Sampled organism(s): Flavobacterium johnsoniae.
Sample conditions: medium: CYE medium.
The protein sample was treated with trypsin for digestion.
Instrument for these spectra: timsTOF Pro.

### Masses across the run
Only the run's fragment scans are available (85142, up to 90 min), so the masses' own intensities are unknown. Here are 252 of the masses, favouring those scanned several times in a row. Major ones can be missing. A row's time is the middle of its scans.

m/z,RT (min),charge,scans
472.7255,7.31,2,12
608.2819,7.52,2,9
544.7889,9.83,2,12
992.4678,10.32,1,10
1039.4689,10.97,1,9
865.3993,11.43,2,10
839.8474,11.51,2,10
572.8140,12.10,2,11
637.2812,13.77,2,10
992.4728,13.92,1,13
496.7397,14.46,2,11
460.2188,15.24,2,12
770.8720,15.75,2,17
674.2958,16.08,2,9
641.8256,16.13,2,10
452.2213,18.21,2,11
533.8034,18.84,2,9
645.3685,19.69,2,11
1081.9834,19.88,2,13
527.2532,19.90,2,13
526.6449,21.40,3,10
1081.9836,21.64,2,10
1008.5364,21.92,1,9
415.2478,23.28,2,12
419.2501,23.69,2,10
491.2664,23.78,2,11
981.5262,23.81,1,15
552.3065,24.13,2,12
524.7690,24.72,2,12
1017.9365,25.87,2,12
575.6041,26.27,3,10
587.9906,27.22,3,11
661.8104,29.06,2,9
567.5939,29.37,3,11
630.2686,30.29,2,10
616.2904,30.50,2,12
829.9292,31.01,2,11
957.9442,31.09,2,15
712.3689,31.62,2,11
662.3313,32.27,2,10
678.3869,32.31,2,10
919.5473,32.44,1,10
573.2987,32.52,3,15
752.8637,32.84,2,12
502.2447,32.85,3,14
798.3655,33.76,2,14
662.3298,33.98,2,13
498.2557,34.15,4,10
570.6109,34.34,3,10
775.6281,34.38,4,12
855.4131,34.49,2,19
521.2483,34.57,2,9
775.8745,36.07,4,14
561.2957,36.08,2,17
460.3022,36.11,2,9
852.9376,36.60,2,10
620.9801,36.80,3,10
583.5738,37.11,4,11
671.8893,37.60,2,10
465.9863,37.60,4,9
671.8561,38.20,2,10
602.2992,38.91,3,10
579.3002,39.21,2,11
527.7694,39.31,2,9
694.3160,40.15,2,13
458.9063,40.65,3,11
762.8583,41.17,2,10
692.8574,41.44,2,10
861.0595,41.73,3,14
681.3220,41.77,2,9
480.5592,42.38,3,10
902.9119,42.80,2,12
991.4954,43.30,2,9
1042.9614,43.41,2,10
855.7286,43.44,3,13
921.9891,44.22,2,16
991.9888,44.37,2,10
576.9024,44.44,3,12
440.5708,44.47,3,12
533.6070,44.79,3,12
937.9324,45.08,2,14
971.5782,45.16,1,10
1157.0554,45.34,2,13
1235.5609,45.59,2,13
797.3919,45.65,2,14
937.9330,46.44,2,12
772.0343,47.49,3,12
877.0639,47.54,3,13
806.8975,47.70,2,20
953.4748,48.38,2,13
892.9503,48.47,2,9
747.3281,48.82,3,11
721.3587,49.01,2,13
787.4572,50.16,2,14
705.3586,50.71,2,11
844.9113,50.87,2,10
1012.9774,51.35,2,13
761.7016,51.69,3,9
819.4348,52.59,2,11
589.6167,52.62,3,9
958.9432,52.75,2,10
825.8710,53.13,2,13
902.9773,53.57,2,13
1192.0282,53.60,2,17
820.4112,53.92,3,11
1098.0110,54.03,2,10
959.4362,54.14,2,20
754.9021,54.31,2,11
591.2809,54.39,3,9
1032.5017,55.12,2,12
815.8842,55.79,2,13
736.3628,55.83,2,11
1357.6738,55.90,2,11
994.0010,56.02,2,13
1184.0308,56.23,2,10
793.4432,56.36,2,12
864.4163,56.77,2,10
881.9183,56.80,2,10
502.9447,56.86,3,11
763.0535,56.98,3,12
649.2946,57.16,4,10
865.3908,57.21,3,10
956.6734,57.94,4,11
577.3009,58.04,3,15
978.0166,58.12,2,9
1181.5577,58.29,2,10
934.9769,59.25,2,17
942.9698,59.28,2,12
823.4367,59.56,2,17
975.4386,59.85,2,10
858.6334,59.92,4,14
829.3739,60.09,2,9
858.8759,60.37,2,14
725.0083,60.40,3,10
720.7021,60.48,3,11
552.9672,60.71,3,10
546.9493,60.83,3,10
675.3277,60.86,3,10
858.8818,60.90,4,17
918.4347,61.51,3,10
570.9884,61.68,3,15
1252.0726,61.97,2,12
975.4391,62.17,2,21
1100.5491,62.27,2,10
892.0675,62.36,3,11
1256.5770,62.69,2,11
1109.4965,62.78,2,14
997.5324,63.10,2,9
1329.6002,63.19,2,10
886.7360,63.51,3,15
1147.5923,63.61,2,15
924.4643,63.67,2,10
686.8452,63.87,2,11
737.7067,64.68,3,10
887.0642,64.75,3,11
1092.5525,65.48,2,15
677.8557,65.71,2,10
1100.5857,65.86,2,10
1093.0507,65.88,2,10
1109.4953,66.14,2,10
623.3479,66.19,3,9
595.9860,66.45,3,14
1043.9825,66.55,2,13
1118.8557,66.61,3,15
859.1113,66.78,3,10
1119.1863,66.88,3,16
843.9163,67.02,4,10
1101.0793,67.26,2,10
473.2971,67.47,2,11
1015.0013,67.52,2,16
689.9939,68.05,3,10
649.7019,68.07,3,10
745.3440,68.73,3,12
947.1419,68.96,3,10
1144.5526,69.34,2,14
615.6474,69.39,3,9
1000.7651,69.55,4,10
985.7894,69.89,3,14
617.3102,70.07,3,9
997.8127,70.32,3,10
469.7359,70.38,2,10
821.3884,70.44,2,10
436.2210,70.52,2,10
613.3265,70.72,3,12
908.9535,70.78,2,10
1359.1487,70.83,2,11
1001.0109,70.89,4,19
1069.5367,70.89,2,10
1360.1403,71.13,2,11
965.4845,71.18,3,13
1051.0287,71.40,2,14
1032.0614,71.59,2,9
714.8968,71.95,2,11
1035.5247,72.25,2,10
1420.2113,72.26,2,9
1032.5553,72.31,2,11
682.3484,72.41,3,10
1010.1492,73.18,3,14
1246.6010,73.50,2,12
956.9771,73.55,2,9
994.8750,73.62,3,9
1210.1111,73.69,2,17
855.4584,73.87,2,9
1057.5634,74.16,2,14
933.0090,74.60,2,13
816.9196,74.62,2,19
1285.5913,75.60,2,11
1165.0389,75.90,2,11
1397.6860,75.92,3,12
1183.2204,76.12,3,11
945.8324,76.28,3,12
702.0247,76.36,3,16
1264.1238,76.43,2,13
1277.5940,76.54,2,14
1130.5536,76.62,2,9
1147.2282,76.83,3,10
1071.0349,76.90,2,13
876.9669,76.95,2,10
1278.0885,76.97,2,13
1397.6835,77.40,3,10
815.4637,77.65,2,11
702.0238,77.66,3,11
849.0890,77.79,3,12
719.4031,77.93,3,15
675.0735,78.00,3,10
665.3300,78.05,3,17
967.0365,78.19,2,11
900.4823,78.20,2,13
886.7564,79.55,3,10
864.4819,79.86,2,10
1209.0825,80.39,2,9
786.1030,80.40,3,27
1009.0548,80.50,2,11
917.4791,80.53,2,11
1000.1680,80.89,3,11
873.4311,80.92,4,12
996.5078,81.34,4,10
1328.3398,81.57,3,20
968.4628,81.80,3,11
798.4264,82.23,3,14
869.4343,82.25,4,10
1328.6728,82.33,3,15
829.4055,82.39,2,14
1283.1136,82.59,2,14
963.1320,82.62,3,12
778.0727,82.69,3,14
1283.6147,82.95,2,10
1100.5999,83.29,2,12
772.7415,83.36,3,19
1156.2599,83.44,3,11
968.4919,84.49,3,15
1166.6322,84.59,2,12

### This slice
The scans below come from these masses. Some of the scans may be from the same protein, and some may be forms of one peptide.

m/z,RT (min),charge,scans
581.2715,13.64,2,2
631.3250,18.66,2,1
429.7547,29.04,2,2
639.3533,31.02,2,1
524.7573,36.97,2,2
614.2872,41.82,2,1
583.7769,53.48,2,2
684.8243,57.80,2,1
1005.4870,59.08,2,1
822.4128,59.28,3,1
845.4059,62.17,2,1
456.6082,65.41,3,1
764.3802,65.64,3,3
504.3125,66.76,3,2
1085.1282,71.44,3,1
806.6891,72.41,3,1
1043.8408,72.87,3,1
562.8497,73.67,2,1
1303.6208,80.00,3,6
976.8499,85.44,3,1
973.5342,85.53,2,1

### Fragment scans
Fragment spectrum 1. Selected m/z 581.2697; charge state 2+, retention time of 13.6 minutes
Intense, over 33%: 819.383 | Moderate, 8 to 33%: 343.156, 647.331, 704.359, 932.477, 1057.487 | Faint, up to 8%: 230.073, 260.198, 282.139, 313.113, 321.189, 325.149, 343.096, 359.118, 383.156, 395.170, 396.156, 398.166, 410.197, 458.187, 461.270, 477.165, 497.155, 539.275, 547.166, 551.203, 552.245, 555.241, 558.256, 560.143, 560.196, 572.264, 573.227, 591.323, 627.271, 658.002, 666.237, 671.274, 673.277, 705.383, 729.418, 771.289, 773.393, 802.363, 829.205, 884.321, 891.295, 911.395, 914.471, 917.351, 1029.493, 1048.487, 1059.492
Likeliest peptide: NDLN[+0.9840]GGESNIK (99%)
From: RagB/SusD domain protein (Fjoh_2712, A5FGD1)
Assignments: b2 (230.073), y2 (260.198), b3-H2O (325.149), b3 (343.156), N[+0.9840]GGE internal (359.118), y8(2+) (410.197), b4 (458.187), y4 (461.270), precursor-H2O(2+) (572.264), y6 (647.331), y7 (704.359), b8-NH3 (771.289), y8-NH3 (802.363), y8 (819.383), b9-H2O (884.321), y9-H2O (914.471), y9 (932.477), y10-H2O (1029.493)

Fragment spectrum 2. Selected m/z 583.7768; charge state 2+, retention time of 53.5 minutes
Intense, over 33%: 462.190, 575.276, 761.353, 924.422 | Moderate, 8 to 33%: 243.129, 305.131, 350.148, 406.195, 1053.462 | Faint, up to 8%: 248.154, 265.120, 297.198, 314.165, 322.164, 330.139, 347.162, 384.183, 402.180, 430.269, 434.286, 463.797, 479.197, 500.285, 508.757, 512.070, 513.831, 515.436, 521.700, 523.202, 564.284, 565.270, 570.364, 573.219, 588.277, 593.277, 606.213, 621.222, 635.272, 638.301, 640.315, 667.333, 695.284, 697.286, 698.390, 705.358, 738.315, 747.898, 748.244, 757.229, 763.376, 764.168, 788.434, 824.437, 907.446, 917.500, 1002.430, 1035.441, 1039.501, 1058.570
Likeliest peptide: IEYWIDGDR (99%)
From: 4Fe-4S ferredoxin, iron-sulfur binding domain protein (Fjoh_2539, A5FGW2)
Assignments: b2 (243.129), y3-NH3 (330.139), y3 (347.162), YW internal (350.148), b3 (406.195), y4 (462.190), y5 (575.276), b5 (705.358), y6 (761.353), y7 (924.422), y8-H2O (1035.441), y8 (1053.462)

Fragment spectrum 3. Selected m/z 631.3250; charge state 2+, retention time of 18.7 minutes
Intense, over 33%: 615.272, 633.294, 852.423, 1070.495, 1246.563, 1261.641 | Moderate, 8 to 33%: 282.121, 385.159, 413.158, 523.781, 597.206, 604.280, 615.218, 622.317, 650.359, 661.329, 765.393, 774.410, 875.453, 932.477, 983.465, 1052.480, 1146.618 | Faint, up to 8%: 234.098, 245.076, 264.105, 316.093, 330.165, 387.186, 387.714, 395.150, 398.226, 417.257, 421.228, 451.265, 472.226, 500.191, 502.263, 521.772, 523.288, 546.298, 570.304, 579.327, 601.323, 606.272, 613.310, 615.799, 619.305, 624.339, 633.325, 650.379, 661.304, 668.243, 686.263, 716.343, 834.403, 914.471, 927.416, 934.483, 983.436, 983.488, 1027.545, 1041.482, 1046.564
Likeliest peptide: DTIGTIDEGGKR (99%)
From: 4Fe-4S ferredoxin, iron-sulfur binding domain protein (Fjoh_2539, A5FGW2)
Assignments: b3 (330.165), b4 (387.186), y7(2+) (387.714), y4 (417.257), y10(2+) (523.288), y5 (546.298), b6 (601.323), precursor-H2O(2+) (622.317), y6 (661.329), b7 (716.343), y7 (774.410), y8 (875.453), y9-H2O (914.471), y9 (932.477), y10-H2O (1027.545), b11-NH3 (1070.495), y11 (1146.618), precursor (1261.641)

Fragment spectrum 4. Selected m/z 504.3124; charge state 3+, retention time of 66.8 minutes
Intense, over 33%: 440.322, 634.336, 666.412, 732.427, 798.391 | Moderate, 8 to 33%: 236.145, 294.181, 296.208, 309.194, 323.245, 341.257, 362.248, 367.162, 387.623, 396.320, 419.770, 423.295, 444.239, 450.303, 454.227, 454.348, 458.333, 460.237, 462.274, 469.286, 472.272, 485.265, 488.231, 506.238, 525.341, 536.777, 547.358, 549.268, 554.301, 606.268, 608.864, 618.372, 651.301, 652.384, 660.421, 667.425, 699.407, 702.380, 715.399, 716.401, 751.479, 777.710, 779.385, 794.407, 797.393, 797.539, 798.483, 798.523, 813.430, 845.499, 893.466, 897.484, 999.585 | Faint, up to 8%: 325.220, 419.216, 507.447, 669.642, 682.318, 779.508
Likeliest peptide: KLVVPEINASVLTK (90%)
From: Aspartate-semialdehyde dehydrogenase (asd, A5FKA9)
Assignments: b3-H2O (323.245), b3 (341.257), b4-NH3 (423.295), b4 (440.322), PEIN internal (454.227), y6 (618.372), b6 (666.412), y7-NH3 (715.399), y7 (732.427), b7 (779.508), y8 (845.499)

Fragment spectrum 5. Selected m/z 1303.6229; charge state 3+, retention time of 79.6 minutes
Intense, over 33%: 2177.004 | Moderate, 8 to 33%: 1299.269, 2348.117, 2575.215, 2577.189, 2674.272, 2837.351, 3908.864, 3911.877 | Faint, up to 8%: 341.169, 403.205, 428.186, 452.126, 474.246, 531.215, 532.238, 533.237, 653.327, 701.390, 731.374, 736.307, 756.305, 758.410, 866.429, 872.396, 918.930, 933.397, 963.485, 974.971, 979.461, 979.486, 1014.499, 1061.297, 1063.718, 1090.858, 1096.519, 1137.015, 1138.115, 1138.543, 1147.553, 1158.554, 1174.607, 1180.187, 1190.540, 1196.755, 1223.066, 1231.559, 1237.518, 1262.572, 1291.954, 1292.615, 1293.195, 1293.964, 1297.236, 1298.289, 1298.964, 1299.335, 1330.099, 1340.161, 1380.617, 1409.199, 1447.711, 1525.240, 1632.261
Likeliest peptide: no reliable match
A peptide near this m/z would explain some peaks: GNSSVSNSQPLYVIDGIPMLNSGSGQPNDTFGSLAGGNR (3+), giving y4 (403.205), y5 (474.246), b6 (532.238), y22 (2177.004), y26 (2575.215), y27 (2674.272), y28 (2837.351)

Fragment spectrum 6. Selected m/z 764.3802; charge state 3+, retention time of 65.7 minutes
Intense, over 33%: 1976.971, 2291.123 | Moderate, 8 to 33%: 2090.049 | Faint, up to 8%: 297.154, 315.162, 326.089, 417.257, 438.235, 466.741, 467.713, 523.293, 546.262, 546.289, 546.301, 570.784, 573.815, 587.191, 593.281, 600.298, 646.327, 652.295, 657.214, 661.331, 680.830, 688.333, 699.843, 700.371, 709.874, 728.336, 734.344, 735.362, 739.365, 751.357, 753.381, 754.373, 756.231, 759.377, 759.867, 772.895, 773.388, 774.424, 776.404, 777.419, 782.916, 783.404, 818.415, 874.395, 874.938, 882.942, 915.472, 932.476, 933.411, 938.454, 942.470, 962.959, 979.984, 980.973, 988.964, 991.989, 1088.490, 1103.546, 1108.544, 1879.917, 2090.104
Relative to scan 3, the neutral mass is about 1029.48 Da heavier. The peaks in common include that scan's y4, y5, y6, y7, y9 and y10(2+).
Likeliest peptide: SNLPDEAFRDTIGTIDEGGKR (99%)
From: 4Fe-4S ferredoxin, iron-sulfur binding domain protein (Fjoh_2539, A5FGW2)
Assignments: b3-H2O (297.154), b3 (315.162), y4 (417.257), y8(2+) (438.235), y9(2+) (466.741), y10(2+) (523.293), y5 (546.301), y11(2+) (573.815), y6 (661.331), b13-H2O(2+) (699.843), y13-H2O(2+) (700.371), b14(2+) (759.377), y7 (774.424), y14(2+) (782.916), y15(2+) (818.415), b8 (874.395), y16(2+) (882.942), y9 (932.476), y18-H2O(2+) (979.984), y17 (1879.917), y18 (1976.971), y19 (2090.049), precursor (2291.123)

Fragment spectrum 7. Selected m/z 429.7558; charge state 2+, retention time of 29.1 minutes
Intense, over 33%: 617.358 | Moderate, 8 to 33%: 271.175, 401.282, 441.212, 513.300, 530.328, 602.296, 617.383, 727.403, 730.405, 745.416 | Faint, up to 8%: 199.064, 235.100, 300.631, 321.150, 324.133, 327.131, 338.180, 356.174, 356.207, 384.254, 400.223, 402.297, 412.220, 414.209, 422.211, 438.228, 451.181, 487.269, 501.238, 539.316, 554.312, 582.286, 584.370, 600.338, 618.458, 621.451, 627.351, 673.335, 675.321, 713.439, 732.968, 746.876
Likeliest peptide: LQSEILR (98%)
From: histidine kinase (Fjoh_3820, A5FD80)
Assignments: y2-NH3 (271.175), y3-NH3 (384.254), y3 (401.282), y4-NH3 (513.300), y4 (530.328), y5-NH3 (600.338), y5 (617.358), y6-H2O (727.403), y6 (745.416)

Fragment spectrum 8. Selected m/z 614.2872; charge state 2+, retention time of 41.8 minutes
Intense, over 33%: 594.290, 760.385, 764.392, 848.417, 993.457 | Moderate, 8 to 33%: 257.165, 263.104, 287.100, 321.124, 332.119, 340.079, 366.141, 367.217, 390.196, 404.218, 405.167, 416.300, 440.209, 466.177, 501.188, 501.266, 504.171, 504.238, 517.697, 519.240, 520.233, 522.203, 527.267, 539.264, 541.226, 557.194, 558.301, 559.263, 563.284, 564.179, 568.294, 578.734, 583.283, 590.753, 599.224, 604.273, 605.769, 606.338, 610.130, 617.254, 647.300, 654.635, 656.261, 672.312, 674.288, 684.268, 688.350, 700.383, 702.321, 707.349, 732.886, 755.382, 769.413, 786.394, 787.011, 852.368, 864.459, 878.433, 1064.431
Likeliest peptide: FSDNGIGFDQK (99%)
From: histidine kinase (Fjoh_3820, A5FD80)
Assignments: DNG internal (287.100), b3-H2O (332.119), y3 (390.196), b5-NH3 (504.171), y4-NH3 (520.233), y5 (594.290), precursor-NH3(2+) (605.769), b6-NH3 (617.254), y7 (764.392), y8 (878.433), y9 (993.457), b10-NH3 (1064.431)

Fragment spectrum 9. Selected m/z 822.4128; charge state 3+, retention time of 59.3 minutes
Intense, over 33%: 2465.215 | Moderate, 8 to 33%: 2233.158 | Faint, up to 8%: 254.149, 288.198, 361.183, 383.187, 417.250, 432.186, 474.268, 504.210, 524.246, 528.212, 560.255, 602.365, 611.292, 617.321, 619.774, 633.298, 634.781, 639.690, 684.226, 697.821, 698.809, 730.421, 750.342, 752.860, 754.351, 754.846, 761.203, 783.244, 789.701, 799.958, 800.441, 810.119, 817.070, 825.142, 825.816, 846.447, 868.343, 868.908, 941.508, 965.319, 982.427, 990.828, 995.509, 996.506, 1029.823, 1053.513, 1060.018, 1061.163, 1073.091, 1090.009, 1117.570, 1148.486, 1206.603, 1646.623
Likeliest peptide: TMKDYNDIHFELIDQKGEIR (90%)
From: 4Fe-4S ferredoxin, iron-sulfur binding domain protein (Fjoh_2539, A5FGW2)
Assignments: y2 (288.198), y3 (417.250), y4 (474.268), y5 (602.365), y6 (730.421), b12(2+) (754.351), b7 (868.343), y8-NH3 (941.508), y16(2+) (995.509), y18 (2233.158), precursor (2465.215)

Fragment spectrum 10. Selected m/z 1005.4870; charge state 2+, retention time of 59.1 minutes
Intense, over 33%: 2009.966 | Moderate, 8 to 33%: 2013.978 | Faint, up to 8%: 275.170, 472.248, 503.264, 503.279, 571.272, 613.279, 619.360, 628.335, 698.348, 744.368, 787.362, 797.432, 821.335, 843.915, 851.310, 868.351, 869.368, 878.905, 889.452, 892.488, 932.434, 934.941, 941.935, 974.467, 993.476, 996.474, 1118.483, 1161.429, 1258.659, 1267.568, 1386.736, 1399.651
Likeliest peptide: TMKDYNDIHFELIDQK (90%)
From: 4Fe-4S ferredoxin, iron-sulfur binding domain protein (Fjoh_2539, A5FGW2)
Assignments: y2 (275.170), y4 (503.279), b7-NH3 (851.310), b7 (868.351), y14(2+) (889.452), y7 (892.488), b15(2+) (932.434), precursor-H2O(2+) (996.474), b9 (1118.483), precursor (2009.966)

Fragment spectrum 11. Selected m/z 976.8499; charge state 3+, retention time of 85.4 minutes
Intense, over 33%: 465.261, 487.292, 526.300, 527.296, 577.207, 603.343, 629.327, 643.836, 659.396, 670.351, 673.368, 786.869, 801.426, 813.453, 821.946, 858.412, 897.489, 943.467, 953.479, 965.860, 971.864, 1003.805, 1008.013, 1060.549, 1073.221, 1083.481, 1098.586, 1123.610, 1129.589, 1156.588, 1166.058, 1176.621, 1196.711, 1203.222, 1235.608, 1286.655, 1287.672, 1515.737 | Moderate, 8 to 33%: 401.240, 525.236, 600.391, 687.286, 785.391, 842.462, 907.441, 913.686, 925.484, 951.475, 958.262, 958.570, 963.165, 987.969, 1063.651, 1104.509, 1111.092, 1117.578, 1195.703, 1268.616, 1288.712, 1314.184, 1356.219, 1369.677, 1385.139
Likeliest peptide: GLNQIFQLLSVVDNTPENTNMIQALR (90%)
From: RagB/SusD domain protein (Fjoh_2712, A5FGD1)
Assignments: y4 (487.292), b5 (526.300), y5 (600.391), y11(2+) (643.836), b6 (673.368), b7 (801.426), y15(2+) (858.412), b8-NH3 (897.489), y17(2+) (951.475), y18(2+) (1008.013), y9 (1060.549), b11-H2O (1195.703), y11 (1286.655), y23-NH3(2+) (1314.184), y12-H2O (1369.677)

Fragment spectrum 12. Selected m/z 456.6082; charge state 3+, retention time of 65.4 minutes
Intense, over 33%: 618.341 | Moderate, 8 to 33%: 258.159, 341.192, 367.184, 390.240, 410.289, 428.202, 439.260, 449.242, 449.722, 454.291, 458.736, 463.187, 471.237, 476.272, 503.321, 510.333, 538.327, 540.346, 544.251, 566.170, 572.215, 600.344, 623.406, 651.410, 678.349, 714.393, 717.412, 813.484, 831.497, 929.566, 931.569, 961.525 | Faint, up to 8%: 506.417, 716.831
Likeliest peptide: LPEVVLVDLKDK (99%)
From: DNA 3'-5' helicase (Q8RIU3)
Assignments: y3 (390.240), b4 (439.260), y4 (503.321), a5 (510.333), b5 (538.327), y5-H2O (600.344), y5 (618.341), b6 (651.410), y6 (717.412), y7-NH3 (813.484), y8 (929.566)

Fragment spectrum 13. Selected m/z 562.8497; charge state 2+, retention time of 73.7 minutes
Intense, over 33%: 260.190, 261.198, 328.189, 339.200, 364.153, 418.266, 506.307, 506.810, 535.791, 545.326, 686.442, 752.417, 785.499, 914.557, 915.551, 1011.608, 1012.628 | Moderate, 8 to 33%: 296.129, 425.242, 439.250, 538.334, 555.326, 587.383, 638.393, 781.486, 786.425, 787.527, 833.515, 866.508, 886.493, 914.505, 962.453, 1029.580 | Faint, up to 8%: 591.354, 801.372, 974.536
Relative to scan 12, this peptide measures about 243.12 Da lighter. Recurring here: scan 12's b4 and b5. Moved by the same mass: scan 12's y8 to 686.442 (y6 here).
Likeliest peptide: LPEVVLVDLK (99%)
From: DNA 3'-5' helicase (Q8RIU3)
Assignments: EVV internal (328.189), PEVV internal (425.242), b4 (439.250), y9(2+) (506.307), y9(2+) 13C (506.810), b5 (538.334), y5 (587.383), y6 (686.442), y7 (785.499), y8 (914.557), y9 (1011.608)

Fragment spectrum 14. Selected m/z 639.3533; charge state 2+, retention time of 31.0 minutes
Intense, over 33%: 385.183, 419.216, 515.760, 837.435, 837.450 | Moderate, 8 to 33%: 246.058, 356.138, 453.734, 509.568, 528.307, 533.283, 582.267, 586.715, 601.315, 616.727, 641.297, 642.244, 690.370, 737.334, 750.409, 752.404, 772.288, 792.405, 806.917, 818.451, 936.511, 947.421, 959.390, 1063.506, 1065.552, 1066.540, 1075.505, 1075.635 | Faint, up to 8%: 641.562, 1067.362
Likeliest peptide: LVEVSGSSSSVVK (90%)
From: DNA 3'-5' helicase (Q8RIU3)
Assignments: y9(2+) (419.216), b5 (528.307), y11(2+) (533.283), y8 (750.409), y9 (837.435), y10 (936.511), y11 (1065.552)

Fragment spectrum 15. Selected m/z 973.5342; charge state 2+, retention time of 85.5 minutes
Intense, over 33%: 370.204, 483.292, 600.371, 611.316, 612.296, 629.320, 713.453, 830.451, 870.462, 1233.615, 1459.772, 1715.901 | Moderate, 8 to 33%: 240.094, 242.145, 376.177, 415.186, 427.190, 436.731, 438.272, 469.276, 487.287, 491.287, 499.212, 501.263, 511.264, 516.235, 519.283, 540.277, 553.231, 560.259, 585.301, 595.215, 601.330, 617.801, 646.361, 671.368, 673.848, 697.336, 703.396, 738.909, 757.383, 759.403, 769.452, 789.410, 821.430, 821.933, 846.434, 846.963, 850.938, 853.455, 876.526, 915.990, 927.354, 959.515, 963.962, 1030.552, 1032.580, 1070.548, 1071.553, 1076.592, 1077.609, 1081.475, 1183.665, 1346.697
Likeliest peptide: GAATNTIQIAEYLIQAGLV (99%)
From: Aspartate-semialdehyde dehydrogenase (asd, A5FKA9)
Assignments: b5 (415.186), y5 (487.287), b6-NH3 (499.212), b6 (516.235), EYLI internal (519.283), y6 (600.371), a7 (601.330), b7-H2O (611.316), b7-NH3 (612.296), b7 (629.320), y7 (713.453), b8 (757.383), b9-NH3 (853.455), b9 (870.462), y8 (876.526), b11 (1070.548), y10 (1076.592), b12 (1233.615), b13 (1346.697), b14 (1459.772), b17 (1715.901)

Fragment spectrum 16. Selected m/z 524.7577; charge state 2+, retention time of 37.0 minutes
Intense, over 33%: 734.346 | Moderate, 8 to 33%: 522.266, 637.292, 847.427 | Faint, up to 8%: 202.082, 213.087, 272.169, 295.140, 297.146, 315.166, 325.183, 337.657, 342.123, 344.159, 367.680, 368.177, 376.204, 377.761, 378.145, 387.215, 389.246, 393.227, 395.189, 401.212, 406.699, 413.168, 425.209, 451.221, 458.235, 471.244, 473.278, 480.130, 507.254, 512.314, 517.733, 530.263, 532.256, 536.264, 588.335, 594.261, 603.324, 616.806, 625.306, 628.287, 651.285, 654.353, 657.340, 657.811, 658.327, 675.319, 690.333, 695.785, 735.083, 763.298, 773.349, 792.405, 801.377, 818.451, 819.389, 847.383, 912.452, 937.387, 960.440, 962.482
Relative to scan 6, the neutral mass is about 1242.62 Da lighter. Recurring here: scan 6's b3. Moved by the same mass: scan 6's y17 to 637.292 (y5 here), y18 to 734.346 (y6 here), y19 to 847.427 (y7 here).
Likeliest peptide: SNLPDEAFR (99%)
From: 4Fe-4S ferredoxin, iron-sulfur binding domain protein (Fjoh_2539, A5FGW2)
Assignments: b2 (202.082), PD internal (213.087), b3 (315.166), y6(2+) (367.680), y3-NH3 (376.204), y3 (393.227), b4-NH3 (395.189), PDEA internal (413.168), y4 (522.266), y5 (637.292), y6 (734.346), y7 (847.427)

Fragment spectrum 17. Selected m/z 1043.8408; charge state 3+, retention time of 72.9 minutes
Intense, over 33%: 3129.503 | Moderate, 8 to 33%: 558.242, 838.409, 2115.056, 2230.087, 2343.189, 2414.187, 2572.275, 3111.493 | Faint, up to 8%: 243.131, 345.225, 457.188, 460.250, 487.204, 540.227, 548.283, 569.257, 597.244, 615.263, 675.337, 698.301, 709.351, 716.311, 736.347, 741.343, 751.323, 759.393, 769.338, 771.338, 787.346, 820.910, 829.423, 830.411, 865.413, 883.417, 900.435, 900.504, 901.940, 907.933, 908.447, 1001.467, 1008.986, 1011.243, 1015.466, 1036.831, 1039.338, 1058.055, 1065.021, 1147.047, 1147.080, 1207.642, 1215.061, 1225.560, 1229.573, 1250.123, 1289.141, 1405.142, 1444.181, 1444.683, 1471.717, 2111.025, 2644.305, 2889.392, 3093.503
Likeliest peptide: ELDEAGTALDATKPFVGNADLYYQSDVAR (99%)
From: RagB/SusD domain protein (Fjoh_2712, A5FGD1)
Assignments: b2 (243.131), y3 (345.225), y4 (460.250), b4 (487.204), b5-H2O (540.227), b5 (558.242), b6-H2O (597.244), b6 (615.263), y6 (675.337), b7-H2O (698.301), b7 (716.311), y13(2+) (736.347), b8-H2O (769.338), b8 (787.346), b16-H2O(2+) (820.910), y7 (838.409), b9 (900.435), y16(2+) (907.933), y8 (1001.467), b10 (1015.466), b21(2+) (1065.021), y10 (1229.573), y27(2+) (1444.181), y27(2+) 13C (1444.683), b21-H2O (2111.025), y19 (2115.056), y20 (2230.087), y21 (2343.189), y22 (2414.187), y24 (2572.275), precursor (3129.503)

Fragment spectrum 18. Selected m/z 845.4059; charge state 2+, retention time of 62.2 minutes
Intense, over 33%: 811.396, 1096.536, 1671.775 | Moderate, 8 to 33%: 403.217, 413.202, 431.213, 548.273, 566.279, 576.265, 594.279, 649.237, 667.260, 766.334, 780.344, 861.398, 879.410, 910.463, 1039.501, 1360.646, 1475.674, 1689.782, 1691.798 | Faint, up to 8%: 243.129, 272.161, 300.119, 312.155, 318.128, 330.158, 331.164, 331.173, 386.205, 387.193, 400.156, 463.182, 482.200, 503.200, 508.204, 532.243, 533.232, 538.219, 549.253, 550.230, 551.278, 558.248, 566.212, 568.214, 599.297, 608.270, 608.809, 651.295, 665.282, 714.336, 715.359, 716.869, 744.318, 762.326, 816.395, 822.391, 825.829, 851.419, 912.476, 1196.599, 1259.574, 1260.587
Likeliest peptide: LTDTYGEVPYFEAGK (99%)
From: RagB/SusD domain protein (Fjoh_2712, A5FGD1)
Assignments: TDT-H2O internal (300.119), b3-H2O (312.155), TDT internal (318.128), y4-H2O (386.205), y4-NH3 (387.193), a4 (403.217), b4-H2O (413.202), b4 (431.213), y5 (551.278), a5 (566.279), b5-H2O (576.265), b5 (594.279), PYFEA internal (608.270), b6 (651.295), y6 (714.336), b7-H2O (762.326), b7 (780.344), y7 (811.396), a8 (851.419), b8-H2O (861.398), b8 (879.410), y8 (910.463), y9 (1039.501), y10 (1096.536), y11 (1259.574), y11 13C (1260.587), y12 (1360.646), y13 (1475.674)

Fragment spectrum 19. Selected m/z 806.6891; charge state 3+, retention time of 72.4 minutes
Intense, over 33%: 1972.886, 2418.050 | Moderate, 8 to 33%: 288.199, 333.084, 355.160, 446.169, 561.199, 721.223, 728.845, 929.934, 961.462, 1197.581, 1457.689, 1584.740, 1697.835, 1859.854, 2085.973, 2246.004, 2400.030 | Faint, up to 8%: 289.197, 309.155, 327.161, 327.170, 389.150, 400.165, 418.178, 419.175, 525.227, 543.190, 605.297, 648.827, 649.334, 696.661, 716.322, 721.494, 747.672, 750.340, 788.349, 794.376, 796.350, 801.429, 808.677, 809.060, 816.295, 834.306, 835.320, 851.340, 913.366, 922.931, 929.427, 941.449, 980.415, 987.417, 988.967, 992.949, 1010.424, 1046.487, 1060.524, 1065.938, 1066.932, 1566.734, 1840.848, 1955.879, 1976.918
Likeliest peptide: GDC[+57.0215]IDC[+57.0215]LQC[+57.0215]VHVC[+57.0215]PMGIDIR (99%)
From: 4Fe-4S ferredoxin, iron-sulfur binding domain protein (Fjoh_2539, A5FGW2)
Assignments: y2 (288.199), b3 (333.084), DC[+57.0215]I internal (389.150), a4 (418.178), b4 (446.169), b5-H2O (543.190), b5 (561.199), y11(2+) (648.827), b6 (721.223), y12(2+) (728.845), y7 (801.429), b7-H2O (816.295), b7 (834.306), y15(2+) (929.427), y8 (961.462), y9 (1060.524), b18(2+) (1065.938), y10 (1197.581), y13-H2O (1566.734), y13 (1584.740), y14 (1697.835), y15-NH3 (1840.848), y16-NH3 (1955.879), y16 (1972.886), y17 (2085.973), y18 (2246.004), precursor (2418.050)

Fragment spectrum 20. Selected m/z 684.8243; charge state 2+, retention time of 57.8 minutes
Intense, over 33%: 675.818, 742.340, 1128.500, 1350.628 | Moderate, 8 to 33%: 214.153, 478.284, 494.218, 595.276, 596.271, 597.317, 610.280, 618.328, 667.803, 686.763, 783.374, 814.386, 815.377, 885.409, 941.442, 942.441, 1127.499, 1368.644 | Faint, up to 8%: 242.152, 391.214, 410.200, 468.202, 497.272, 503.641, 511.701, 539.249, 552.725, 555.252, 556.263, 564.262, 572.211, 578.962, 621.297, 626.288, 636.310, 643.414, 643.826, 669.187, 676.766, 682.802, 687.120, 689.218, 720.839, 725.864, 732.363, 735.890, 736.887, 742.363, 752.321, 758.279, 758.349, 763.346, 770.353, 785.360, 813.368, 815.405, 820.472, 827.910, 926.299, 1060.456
Likeliest peptide: QIGEGAAFTGMMR (99%)
From: MFS transporter, DHA2 family, multidrug resistance protein (SAMN05444388_102478, A0A1M6WX80)
Assignments: a2 (214.153), b2 (242.152), b4-H2O (410.200), b5-NH3 (468.202), y4 (494.218), b6-NH3 (539.249), y11-H2O(2+) (555.252), b6 (556.263), y11(2+) (564.262), y5 (595.276), b7-NH3 (610.280), precursor-H2O(2+) (675.818), y6 (742.340), y7 (813.368), y9 (941.442), y9 13C (942.441), y11 (1127.499), precursor (1368.644)

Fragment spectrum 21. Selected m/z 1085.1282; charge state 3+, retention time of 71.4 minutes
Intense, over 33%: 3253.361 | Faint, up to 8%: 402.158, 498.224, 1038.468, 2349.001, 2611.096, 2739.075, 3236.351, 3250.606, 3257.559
Likeliest peptide: N[+0.9840]GTQLEC[+57.0215]TNC[+57.0215]TAC[+57.0215]IDEC[+57.0215]DHIMESVGLPK (45%); or NGTQ[+0.9840]LEC[+57.0215]TNC[+57.0215]TAC[+57.0215]IDEC[+57.0215]DHIMESVGLPK (10%)
From: 4Fe-4S ferredoxin, iron-sulfur binding domain protein (Fjoh_2539, A5FGW2), if the peptide is right
Assignments under the best match: b4 (402.158), b5-NH3 (498.224), y20 (2349.001), y23 (2739.075), precursor (3253.361)

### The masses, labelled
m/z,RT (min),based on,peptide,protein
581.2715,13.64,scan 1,NDLN[+0.9840]GGESNIK,RagB/SusD domain protein (A5FGD1)
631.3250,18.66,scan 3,DTIGTIDEGGKR,"4Fe-4S ferredoxin, iron-sulfur binding domain protein (A5FGW2)"
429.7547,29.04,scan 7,LQSEILR,histidine kinase (A5FD80)
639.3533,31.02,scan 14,LVEVSGSSSSVVK,DNA 3'-5' helicase (Q8RIU3)
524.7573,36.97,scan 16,SNLPDEAFR,"4Fe-4S ferredoxin, iron-sulfur binding domain protein (A5FGW2)"
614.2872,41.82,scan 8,FSDNGIGFDQK,histidine kinase (A5FD80)
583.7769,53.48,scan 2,IEYWIDGDR,"4Fe-4S ferredoxin, iron-sulfur binding domain protein (A5FGW2)"
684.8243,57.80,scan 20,QIGEGAAFTGMMR,"MFS transporter, DHA2 family, multidrug resistance protein (A0A1M6WX80)"
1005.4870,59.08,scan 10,TMKDYNDIHFELIDQK,"4Fe-4S ferredoxin, iron-sulfur binding domain protein (A5FGW2)"
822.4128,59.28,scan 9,TMKDYNDIHFELIDQKGEIR,"4Fe-4S ferredoxin, iron-sulfur binding domain protein (A5FGW2)"
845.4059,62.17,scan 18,LTDTYGEVPYFEAGK,RagB/SusD domain protein (A5FGD1)
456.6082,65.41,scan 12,LPEVVLVDLKDK,DNA 3'-5' helicase (Q8RIU3)
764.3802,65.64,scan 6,SNLPDEAFRDTIGTIDEGGKR,"4Fe-4S ferredoxin, iron-sulfur binding domain protein (A5FGW2)"
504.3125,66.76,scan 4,KLVVPEINASVLTK,asd
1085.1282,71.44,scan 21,N[+0.9840]GTQLEC[+57.0215]TNC[+57.0215]TAC[+57.0215]IDEC[+57.0215]DHIMESVGLPK (only a guess),"4Fe-4S ferredoxin, iron-sulfur binding domain protein (A5FGW2), if the peptide is right"
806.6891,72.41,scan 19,GDC[+57.0215]IDC[+57.0215]LQC[+57.0215]VHVC[+57.0215]PMGIDIR,"4Fe-4S ferredoxin, iron-sulfur binding domain protein (A5FGW2)"
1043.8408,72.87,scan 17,ELDEAGTALDATKPFVGNADLYYQSDVAR,RagB/SusD domain protein (A5FGD1)
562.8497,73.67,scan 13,LPEVVLVDLK,DNA 3'-5' helicase (Q8RIU3)
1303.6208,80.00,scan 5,unknown,-
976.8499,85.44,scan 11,GLNQIFQLLSVVDNTPENTNMIQALR,RagB/SusD domain protein (A5FGD1)
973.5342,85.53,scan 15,GAATNTIQIAEYLIQAGLV,asd

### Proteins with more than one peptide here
- Scans 1, 11, 17 and 18: 4 peptides of RagB/SusD domain protein (Fjoh_2712, A5FGD1). These scans cover residues 102-127, 137-151, 175-203 and 270-280 of its 504 residues.
- Scans 2, 3, 6, 9, 10, 16 and 19: 7 peptides of 4Fe-4S ferredoxin, iron-sulfur binding domain protein (Fjoh_2539, A5FGW2). These scans cover residues 2-22, 127-135, 268-287 and 393-412 of its 472 residues. Scan 21 may belong here too.
- Scans 4 and 15: 2 peptides of Aspartate-semialdehyde dehydrogenase (asd, A5FKA9). These scans cover residues 103-116 and 311-329 of its 329 residues.
- Scans 7 and 8: 2 peptides of histidine kinase (Fjoh_3820, A5FD80). These scans cover residues 509-515 and 681-691 of its 755 residues.
- Scans 12, 13 and 14: 3 peptides of DNA 3'-5' helicase (Q8RIU3). These scans cover residues 235-247 and 468-479 of its 599 residues.